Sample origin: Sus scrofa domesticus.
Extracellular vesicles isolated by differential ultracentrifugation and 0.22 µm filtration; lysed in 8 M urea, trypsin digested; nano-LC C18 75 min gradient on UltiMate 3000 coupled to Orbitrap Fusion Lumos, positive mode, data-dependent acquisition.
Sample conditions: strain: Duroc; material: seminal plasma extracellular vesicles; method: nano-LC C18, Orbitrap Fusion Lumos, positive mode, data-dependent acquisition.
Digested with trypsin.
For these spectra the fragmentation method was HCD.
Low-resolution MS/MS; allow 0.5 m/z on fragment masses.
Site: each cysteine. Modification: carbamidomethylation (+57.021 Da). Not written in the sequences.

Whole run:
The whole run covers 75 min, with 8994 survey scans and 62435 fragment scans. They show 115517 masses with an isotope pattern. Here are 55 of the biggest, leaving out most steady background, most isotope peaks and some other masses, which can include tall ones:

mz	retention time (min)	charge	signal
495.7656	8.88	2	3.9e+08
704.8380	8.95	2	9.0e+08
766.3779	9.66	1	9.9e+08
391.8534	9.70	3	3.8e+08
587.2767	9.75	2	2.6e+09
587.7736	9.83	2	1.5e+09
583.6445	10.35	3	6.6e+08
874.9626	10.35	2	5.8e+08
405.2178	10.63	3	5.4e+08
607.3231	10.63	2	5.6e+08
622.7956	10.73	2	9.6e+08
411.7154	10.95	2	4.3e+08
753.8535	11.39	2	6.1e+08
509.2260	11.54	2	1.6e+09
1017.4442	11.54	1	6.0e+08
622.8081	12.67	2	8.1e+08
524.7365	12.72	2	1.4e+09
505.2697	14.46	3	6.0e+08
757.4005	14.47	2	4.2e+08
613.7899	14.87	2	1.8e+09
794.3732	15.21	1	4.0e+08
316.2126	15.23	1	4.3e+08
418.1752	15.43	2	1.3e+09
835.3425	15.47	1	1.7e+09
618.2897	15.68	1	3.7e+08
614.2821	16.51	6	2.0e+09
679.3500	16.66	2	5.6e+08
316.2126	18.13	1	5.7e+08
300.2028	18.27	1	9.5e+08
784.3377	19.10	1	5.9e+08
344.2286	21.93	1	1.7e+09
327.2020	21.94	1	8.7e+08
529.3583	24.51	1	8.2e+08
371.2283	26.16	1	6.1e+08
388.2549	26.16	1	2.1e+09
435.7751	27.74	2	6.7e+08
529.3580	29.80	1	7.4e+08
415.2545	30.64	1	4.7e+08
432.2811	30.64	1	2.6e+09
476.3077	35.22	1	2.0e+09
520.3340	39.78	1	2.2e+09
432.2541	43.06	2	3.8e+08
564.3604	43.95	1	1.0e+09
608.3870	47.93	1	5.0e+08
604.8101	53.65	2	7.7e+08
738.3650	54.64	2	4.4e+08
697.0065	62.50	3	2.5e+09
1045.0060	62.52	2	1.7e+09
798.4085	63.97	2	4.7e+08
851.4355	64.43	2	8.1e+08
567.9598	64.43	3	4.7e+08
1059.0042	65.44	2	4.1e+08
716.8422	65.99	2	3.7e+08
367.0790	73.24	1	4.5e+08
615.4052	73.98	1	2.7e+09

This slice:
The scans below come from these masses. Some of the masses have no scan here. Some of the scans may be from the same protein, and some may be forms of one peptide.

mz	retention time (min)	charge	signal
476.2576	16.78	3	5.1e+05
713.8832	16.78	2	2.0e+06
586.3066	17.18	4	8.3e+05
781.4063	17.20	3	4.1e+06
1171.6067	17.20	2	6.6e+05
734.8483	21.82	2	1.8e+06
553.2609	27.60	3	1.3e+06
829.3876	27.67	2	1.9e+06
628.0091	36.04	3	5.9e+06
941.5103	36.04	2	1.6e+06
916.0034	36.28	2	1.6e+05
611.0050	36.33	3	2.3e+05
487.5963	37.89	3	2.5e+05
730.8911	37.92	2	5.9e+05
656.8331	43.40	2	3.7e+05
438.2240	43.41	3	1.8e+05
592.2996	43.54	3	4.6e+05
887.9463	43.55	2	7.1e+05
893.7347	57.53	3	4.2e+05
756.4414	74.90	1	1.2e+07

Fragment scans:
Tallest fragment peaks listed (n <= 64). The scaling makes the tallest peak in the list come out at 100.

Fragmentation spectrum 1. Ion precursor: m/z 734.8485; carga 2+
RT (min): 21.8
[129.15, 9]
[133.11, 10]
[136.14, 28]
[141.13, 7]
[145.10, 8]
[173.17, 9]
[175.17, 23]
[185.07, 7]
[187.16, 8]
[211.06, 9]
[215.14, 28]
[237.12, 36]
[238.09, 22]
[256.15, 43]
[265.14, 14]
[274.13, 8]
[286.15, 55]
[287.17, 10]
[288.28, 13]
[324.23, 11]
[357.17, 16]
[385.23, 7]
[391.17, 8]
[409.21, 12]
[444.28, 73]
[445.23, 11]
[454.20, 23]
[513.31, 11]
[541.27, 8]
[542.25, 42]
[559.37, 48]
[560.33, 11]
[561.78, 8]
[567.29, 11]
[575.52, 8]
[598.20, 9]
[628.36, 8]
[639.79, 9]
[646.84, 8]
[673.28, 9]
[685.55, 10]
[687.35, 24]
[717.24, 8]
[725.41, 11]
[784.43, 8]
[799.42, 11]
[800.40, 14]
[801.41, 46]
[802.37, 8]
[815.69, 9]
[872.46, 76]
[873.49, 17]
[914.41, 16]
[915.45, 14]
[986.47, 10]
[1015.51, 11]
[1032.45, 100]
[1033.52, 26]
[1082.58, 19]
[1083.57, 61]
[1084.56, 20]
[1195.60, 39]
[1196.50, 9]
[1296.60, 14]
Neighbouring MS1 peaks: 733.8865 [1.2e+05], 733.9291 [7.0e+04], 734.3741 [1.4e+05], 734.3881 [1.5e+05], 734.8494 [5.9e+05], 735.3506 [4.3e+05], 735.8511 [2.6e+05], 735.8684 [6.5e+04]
Suggested sequence: ATTYCANQN(+0.98)GVLR (98%)
Fragment annotation: 1032.45 is y9; 872.46 is y8; 444.28 is y4; 559.37 is y5; 801.41 is y7; 256.15 is b3-18; 542.25 is y5-17; 1195.60 is y10; 136.14 is Imm-Y; 1033.52 is y9+i; 687.35 is y6; 175.17 is y1; 873.49 is y8+i; 1296.60 is y11; 288.28 is y2; 409.21 is a4; 560.33 is y5+i; 445.23 is y4+i; 598.20 is y10(2+); 173.17 is b2; 1196.50 is y10+i; 274.13 is b3; 784.43 is y7-17; 541.27 is y5-18; 802.37 is y7+i; 145.10 is a2

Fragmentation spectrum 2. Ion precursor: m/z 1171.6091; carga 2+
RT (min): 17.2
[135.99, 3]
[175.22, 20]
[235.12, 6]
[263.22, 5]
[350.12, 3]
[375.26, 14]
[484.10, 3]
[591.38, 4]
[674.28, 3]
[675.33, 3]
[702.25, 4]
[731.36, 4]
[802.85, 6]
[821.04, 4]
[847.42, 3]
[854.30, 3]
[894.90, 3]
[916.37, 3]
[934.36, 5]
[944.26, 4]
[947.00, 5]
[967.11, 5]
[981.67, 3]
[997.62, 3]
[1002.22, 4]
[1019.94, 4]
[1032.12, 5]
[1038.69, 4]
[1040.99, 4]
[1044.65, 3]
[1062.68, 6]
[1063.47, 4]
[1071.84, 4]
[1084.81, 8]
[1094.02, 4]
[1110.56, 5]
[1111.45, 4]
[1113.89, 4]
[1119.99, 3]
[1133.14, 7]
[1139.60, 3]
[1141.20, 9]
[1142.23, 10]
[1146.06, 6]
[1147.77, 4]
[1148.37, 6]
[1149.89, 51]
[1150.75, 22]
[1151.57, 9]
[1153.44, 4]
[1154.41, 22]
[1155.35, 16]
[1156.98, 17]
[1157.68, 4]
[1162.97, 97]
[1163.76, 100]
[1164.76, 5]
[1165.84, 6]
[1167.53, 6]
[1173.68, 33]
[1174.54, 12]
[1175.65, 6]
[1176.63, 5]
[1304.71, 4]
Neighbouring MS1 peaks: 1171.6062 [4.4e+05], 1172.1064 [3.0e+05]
Suggested sequence: VYSTSVTGSREIKSQQSEVTR (99%)
Fragment annotation: 1162.97 is precursor-18(2+); 175.22 is y1; 375.26 is y3; 235.12 is a2; 1062.68 is y9; 1167.53 is b11; 934.36 is y8; 263.22 is b2; 1304.71 is y11; 1038.69 is b10; 1157.68 is y10-18; 591.38 is y5; 350.12 is b3; 916.37 is y8-18; 135.99 is Imm-Y; 1139.60 is a11; 854.30 is a9; 847.42 is y7; 1044.65 is y9-18

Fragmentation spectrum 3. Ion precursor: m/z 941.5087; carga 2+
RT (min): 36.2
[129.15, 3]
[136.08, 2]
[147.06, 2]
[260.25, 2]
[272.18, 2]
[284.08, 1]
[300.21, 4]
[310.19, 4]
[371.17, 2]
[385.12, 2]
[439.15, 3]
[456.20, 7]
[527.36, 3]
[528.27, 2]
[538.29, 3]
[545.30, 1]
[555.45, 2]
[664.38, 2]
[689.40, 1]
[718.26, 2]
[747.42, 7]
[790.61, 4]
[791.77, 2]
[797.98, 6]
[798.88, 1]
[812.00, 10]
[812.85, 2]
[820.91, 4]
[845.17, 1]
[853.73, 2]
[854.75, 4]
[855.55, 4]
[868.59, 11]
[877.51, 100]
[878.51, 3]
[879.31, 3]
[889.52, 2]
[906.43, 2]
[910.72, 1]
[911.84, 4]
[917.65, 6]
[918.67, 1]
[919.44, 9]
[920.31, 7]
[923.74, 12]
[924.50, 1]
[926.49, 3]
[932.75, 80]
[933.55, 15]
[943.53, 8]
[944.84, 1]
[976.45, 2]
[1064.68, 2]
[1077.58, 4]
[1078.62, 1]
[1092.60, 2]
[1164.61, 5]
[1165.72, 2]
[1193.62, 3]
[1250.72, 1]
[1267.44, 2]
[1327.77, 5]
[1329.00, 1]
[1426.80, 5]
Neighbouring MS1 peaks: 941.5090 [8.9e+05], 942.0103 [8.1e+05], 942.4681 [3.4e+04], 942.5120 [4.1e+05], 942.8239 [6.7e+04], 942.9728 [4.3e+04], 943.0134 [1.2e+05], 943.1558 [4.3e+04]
Suggested sequence: (+42.01)-SGLRVYSTSVTGSREIK (99%)
Fragment annotation: 932.75 is precursor-18(2+); 812.00 is b15(2+); 747.42 is b14(2+); 456.20 is b4; 1327.77 is y12; 1164.61 is y11; 1426.80 is y13; 790.61 is y7; 300.21 is b3; 1077.58 is y10; 1193.62 is b11; 538.29 is b5-17; 129.15 is y1-18; 439.15 is b4-17; 1092.60 is b10; 272.18 is a3; 147.06 is y1; 791.77 is y7+i; 136.08 is Imm-Y; 1165.72 is y11+i; 260.25 is y2; 689.40 is y6; 1078.62 is y10+i

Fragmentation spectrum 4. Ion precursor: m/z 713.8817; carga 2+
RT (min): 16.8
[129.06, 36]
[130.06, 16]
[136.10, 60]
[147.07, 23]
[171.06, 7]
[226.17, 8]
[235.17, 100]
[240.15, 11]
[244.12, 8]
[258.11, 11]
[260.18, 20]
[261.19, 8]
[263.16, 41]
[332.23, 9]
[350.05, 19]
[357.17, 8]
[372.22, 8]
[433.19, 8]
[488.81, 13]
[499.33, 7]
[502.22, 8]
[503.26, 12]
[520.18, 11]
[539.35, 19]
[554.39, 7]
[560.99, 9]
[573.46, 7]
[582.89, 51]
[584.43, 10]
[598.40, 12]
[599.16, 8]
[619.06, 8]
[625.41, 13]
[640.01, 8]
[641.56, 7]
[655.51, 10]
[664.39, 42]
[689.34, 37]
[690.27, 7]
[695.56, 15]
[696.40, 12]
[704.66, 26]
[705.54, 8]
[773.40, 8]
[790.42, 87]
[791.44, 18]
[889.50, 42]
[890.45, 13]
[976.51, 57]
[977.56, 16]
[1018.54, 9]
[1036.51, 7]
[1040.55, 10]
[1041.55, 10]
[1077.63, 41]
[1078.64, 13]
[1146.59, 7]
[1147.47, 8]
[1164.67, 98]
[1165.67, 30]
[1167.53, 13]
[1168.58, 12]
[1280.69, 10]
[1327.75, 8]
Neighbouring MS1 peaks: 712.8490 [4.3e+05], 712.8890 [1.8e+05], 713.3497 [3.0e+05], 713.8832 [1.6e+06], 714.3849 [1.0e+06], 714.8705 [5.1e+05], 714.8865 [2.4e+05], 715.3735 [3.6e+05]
Compared with scan 2, the neutral mass is about 915.45 Da lighter. Recurring here: that scan's b2, b3 and b11. Moved by the same mass: scan 2's y9 to 147.07 (y1 here).
Suggested sequence: VYSTSVTGSREIK (99%)
Fragment annotation: 235.17 is a2; 1164.67 is y11; 790.42 is y7; 136.10 is Imm-Y; 976.51 is y9; 582.89 is y11(2+); 664.39 is y12(2+); 889.50 is y8; 263.16 is b2; 1077.63 is y10; 689.34 is y6; 129.06 is y1-18; 1165.67 is y11+i; 704.66 is precursor-18(2+); 147.07 is y1; 260.18 is y2; 539.35 is y10(2+); 350.05 is b3; 791.44 is y7+i; 977.56 is y9+i; 1078.64 is y10+i; 488.81 is y9(2+); 890.45 is y8+i; 1167.53 is b11; 1168.58 is b11+i; 520.18 is b5-18; 1280.69 is b12; 655.51 is y12-18(2+); 584.43 is b11(2+); 332.23 is b3-18; 433.19 is b4-18; 372.22 is y3-17; 1327.75 is y12; 773.40 is y7-17; 1147.47 is y11-17; 1146.59 is y11-18; 690.27 is y6+i

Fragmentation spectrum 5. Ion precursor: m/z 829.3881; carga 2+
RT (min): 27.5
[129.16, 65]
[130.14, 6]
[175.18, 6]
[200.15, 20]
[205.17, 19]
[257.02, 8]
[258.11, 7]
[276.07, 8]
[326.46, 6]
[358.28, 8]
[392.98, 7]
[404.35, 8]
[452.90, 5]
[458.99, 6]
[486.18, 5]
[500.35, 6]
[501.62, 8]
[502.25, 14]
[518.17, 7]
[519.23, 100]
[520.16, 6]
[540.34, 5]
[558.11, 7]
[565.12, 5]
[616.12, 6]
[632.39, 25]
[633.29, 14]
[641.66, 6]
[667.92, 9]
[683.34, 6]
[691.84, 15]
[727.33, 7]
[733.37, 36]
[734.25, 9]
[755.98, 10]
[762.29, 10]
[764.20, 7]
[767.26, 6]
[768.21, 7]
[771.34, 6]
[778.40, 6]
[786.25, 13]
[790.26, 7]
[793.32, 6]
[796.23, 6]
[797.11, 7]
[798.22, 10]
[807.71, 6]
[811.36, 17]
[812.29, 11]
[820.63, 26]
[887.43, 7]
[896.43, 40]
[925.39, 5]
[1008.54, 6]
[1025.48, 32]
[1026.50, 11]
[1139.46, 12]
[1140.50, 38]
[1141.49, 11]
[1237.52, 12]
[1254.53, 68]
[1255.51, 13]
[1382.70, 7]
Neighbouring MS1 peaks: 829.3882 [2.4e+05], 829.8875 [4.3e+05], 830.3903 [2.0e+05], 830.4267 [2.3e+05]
Suggested sequence: FGAKNDEYTLPCSR (99%)
Fragment annotation: 519.23 is y4; 1254.53 is y10; 896.43 is y7; 1140.50 is y9; 733.37 is y6; 1025.48 is y8; 820.63 is precursor-18(2+); 632.39 is y5; 205.17 is b2; 691.84 is y11(2+); 633.29 is b6; 502.25 is y4-17; 1255.51 is y10+i; 1139.46 is b10; 1237.52 is y10-17; 1141.49 is y9+i; 1026.50 is b9; 755.98 is y13(2+); 762.29 is b7; 734.25 is y6+i; 276.07 is b3; 404.35 is b4; 727.33 is y12(2+); 518.17 is b5; 1382.70 is y11; 520.16 is y4+i; 175.18 is y1; 616.12 is b6-17; 500.35 is b5-18; 925.39 is b8

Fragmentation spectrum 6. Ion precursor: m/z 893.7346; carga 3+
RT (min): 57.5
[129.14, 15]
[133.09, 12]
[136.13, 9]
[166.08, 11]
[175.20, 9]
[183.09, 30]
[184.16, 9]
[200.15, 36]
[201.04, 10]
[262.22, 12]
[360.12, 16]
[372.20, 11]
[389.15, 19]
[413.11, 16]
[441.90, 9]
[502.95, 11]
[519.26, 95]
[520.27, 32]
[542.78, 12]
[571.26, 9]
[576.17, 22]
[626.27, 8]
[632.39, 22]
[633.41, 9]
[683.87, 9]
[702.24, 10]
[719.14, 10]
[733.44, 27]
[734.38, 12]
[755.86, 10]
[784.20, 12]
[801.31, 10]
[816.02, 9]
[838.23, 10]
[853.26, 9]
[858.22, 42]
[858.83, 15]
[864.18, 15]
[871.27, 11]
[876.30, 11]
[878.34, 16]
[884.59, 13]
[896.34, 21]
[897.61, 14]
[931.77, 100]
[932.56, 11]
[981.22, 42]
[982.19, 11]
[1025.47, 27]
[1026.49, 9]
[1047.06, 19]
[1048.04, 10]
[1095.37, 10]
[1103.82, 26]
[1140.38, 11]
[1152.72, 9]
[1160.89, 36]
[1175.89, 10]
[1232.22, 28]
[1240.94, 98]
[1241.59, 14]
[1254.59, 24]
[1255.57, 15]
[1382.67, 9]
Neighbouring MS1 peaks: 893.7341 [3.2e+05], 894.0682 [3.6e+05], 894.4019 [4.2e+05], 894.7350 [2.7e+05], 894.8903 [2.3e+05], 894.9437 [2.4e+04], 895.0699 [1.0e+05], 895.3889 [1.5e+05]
Compared with scan 5, the neutral mass is about 1021.42 Da heavier. Recurring here: that scan's y4, y5, y6, y7, y8, y10, y11 and y13(2+).
Suggested sequence: AQCNNMVFGFGAKNDEYTLPCSR (99%)
Fragment annotation: 931.77 is y16(2+); 1240.94 is y21(2+); 519.26 is y4; 981.22 is y17(2+); 858.22 is y15(2+); 200.15 is b2; 1160.89 is y20(2+); 520.27 is y4+i; 183.09 is b2-17; 733.44 is y6; 1025.47 is y8; 1103.82 is y19(2+); 1254.59 is y10; 632.39 is y5; 896.34 is y7; 360.12 is b3; 1255.57 is y10+i; 734.38 is y6+i; 262.22 is y2; 801.31 is b7-17; 755.86 is y13(2+); 702.24 is b6-17; 1382.67 is y11; 1026.49 is y8+i; 633.41 is y5+i; 136.13 is Imm-Y; 175.20 is y1

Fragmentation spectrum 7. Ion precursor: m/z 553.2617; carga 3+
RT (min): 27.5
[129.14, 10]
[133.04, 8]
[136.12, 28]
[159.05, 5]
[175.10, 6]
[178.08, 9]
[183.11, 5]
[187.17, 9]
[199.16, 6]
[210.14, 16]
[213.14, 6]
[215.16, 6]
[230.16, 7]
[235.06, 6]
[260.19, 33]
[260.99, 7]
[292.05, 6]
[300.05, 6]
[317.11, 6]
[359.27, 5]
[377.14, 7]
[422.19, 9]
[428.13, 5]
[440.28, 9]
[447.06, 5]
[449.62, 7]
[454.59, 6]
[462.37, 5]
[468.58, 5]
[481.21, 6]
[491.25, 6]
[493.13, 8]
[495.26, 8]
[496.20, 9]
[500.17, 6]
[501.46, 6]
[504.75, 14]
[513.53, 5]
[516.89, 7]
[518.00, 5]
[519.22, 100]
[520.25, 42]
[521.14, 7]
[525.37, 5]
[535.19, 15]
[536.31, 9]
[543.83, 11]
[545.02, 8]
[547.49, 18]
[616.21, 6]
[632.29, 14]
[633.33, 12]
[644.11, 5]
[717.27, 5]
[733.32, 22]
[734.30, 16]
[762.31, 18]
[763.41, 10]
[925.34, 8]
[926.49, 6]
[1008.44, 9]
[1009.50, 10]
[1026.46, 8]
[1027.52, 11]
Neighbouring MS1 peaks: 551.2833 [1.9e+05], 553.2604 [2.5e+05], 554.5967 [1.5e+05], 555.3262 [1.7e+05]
The same neutral mass as scan 5, in a different charge state and at about the same time. The peaks in common include that scan's b7, b8, b9, y1, y4, y5 and y6.
Suggested sequence: FGAKNDEYTLPCSR (99%)
Fragment annotation: 519.22 is y4; 520.25 is y4+i; 136.12 is Imm-Y; 733.32 is y6; 547.49 is precursor-18(3+); 762.31 is b7; 632.29 is y5; 763.41 is b7+i; 422.19 is y3; 1008.44 is b9-18 or y8-17; 187.17 is b2-18; 1026.46 is b9; 925.34 is b8; 175.10 is y1; 616.21 is b6-17; 500.17 is b5-18

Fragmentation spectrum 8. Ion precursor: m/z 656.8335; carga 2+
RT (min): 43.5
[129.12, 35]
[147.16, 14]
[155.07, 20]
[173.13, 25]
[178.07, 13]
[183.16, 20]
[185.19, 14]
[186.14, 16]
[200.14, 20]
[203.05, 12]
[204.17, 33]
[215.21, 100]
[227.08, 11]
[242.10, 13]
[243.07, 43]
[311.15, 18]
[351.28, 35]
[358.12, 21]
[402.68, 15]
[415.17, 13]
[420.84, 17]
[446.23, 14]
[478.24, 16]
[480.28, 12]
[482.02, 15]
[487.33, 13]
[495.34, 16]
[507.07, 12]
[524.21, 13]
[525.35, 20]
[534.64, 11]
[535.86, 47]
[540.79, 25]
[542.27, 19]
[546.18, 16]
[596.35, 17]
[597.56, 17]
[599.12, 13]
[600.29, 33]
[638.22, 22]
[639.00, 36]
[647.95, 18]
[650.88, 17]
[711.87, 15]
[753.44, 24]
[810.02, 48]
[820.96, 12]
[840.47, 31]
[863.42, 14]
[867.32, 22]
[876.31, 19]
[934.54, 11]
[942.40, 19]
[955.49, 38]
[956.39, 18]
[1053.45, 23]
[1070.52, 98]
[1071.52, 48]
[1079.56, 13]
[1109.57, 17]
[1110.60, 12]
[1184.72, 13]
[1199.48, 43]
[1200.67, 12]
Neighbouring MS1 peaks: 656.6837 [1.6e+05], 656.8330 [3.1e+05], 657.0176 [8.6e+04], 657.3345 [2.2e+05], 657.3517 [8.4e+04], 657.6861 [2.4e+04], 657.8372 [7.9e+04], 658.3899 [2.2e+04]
Suggested sequence: LEDDSFRVFGK (99%)
Fragment annotation: 215.21 is a2; 1070.52 is y9; 1071.52 is y9+i; 535.86 is y9(2+); 243.07 is b2; 1199.48 is y10; 955.49 is y8; 351.28 is y3; 129.12 is y1-18; 600.29 is y10(2+); 204.17 is y2; 840.47 is y7; 753.44 is y6; 1053.45 is y9-17; 358.12 is b3; 542.27 is b5-18; 647.95 is precursor-18(2+); 956.39 is y8+i; 1109.57 is b9; 420.84 is y7(2+); 186.14 is y2-18; 478.24 is y8(2+); 147.16 is y1; 863.42 is b7; 1200.67 is y10+i; 1110.60 is b9+i

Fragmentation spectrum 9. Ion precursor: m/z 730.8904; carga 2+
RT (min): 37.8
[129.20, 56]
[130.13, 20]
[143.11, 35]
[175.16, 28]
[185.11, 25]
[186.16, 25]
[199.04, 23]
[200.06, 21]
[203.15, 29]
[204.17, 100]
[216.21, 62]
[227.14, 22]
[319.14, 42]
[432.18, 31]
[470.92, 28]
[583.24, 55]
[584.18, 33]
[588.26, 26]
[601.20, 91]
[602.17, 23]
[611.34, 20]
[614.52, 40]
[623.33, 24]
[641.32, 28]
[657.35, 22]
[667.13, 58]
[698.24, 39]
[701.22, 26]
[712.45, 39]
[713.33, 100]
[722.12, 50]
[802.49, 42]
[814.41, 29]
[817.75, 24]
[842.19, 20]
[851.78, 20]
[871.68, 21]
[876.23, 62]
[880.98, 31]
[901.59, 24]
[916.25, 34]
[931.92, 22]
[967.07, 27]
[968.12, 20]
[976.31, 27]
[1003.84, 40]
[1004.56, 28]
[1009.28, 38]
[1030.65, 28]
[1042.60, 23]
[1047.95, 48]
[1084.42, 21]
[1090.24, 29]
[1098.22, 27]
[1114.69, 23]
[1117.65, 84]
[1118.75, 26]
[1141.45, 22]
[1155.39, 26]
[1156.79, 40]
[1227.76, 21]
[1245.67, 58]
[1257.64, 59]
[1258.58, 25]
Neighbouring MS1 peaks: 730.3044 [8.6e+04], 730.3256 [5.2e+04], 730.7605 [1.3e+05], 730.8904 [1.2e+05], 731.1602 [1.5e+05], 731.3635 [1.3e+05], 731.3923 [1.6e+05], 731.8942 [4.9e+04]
Suggested sequence: SQQSEVTRILDGK (99%)
Fragment annotation: 204.17 is y2; 1117.65 is y10; 216.21 is b2; 1257.64 is b11; 1245.67 is y11; 129.20 is y1-18; 722.12 is precursor-18(2+); 319.14 is y3; 802.49 is y7; 432.18 is y4; 1030.65 is y9; 641.32 is b6-18; 1118.75 is y10+i; 1258.58 is b11+i; 623.33 is y11(2+); 901.59 is y8; 199.04 is b2-17; 1227.76 is y11-18

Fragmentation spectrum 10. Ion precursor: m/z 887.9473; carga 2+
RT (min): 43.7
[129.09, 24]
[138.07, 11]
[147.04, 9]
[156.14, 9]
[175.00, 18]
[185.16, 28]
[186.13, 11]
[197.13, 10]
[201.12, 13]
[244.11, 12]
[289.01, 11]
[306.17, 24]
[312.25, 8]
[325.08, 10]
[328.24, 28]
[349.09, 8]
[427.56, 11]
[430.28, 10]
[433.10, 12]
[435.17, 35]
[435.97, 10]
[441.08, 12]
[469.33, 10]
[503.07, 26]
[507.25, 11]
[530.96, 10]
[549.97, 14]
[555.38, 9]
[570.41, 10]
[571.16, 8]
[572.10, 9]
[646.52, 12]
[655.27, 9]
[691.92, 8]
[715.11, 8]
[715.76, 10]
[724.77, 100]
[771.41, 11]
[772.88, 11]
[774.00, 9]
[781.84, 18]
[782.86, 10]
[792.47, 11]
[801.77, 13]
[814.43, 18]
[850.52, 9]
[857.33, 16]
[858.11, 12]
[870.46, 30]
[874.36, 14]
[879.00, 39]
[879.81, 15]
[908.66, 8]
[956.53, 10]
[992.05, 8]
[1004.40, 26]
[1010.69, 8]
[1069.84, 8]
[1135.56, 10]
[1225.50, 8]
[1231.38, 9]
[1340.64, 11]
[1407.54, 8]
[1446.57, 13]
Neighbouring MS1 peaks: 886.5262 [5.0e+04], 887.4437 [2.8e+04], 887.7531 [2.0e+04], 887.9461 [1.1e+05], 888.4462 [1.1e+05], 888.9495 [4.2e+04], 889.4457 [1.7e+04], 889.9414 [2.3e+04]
Suggested sequence: LVDISQDNALRDEMR (99%)
Fragment annotation: 724.77 is y12(2+); 879.00 is precursor-18(2+); 435.17 is y3; 185.16 is a2; 328.24 is b3; 1004.40 is y8; 306.17 is y2; 781.84 is y13(2+); 175.00 is y1; 549.97 is y4; 441.08 is b4; 1340.64 is b12; 289.01 is y2-17; 771.41 is b7; 435.97 is y3+i; 956.53 is b9; 1225.50 is b11

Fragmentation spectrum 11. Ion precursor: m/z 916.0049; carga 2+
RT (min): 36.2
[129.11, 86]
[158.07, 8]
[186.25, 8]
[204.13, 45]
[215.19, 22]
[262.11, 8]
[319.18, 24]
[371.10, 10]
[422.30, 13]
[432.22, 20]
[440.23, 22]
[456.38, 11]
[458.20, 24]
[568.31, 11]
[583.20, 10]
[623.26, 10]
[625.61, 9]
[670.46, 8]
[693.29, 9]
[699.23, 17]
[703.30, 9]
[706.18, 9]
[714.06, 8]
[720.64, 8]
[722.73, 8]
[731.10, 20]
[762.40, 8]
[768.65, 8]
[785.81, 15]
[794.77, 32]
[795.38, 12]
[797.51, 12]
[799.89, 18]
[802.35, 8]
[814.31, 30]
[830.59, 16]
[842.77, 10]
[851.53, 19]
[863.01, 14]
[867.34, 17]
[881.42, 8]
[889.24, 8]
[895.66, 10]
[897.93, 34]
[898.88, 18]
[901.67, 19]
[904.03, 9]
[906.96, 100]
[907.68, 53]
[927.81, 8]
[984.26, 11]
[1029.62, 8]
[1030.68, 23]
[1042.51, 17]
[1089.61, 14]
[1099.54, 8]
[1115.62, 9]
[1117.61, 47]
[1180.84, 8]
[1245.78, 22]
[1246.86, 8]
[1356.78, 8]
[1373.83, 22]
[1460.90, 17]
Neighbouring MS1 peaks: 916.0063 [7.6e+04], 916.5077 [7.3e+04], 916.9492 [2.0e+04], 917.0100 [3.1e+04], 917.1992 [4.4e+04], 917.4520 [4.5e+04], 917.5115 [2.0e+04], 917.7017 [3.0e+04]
Compared with scan 9, the neutral mass is about 370.23 Da heavier. Shared peaks include scan 9's y2, y3, y4, y7, y8, y9, y10 and y11.
Suggested sequence: EIKSQQSEVTRILDGK (99%)
Fragment annotation: 906.96 is precursor-18(2+); 129.11 is y1-18; 1117.61 is y10; 204.13 is y2; 794.77 is y14(2+); 458.20 is b4; 319.18 is y3; 1030.68 is y9; 1245.78 is y11; 215.19 is a2; 1373.83 is y12; 440.23 is b4-18; 432.22 is y4; 731.10 is y13(2+); 901.67 is y8; 851.53 is y15(2+); 1460.90 is y13; 568.31 is b5-18; 371.10 is b3; 186.25 is y2-18; 802.35 is y7; 1356.78 is y12-17; 1029.62 is b9; 1246.86 is y11+i

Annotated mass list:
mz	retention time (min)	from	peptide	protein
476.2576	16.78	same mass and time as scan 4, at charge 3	VYSTSVTGSREIK	SH3BGRL3
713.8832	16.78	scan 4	VYSTSVTGSREIK	SH3BGRL3
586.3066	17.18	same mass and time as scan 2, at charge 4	VYSTSVTGSREIKSQQSEVTR	SH3BGRL3
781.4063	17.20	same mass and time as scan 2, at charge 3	VYSTSVTGSREIKSQQSEVTR	SH3BGRL3
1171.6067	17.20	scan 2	VYSTSVTGSREIKSQQSEVTR	SH3BGRL3
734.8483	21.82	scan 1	ATTYCANQN(+0.98)GVLR	ADGRF1
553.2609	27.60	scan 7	FGAKNDEYTLPCSR	ADGRF1
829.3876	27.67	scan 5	FGAKNDEYTLPCSR	ADGRF1
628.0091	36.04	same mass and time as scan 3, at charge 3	(+42.01)-SGLRVYSTSVTGSREIK	SH3BGRL3
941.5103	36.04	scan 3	(+42.01)-SGLRVYSTSVTGSREIK	SH3BGRL3
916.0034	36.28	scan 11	EIKSQQSEVTRILDGK	SH3BGRL3
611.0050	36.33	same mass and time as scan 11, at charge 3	EIKSQQSEVTRILDGK	SH3BGRL3
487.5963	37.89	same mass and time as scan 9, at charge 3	SQQSEVTRILDGK	SH3BGRL3
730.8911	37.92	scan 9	SQQSEVTRILDGK	SH3BGRL3
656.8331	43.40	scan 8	LEDDSFRVFGK	ADGRF1
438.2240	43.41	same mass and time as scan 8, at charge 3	LEDDSFRVFGK	ADGRF1
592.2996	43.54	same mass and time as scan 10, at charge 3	LVDISQDNALRDEMR	SH3BGRL3
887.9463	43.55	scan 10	LVDISQDNALRDEMR	SH3BGRL3
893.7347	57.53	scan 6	AQCNNMVFGFGAKNDEYTLPCSR	ADGRF1
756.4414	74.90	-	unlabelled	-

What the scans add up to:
- Scans 1, 5, 6, 7 and 8: 4 peptides of Adhesion G protein-coupled receptor F1 (ADGRF1, A0A4X1V3F9). These scans cover residues 107-119 and 261-294 of its 927 residues.
- Scans 2, 3, 4, 9, 10 and 11: 6 peptides of SH3 domain-binding glutamic acid-rich-like protein (SH3BGRL3, A0A286ZWS0). These scans cover residues 2-31 and 37-51 of its 93 residues.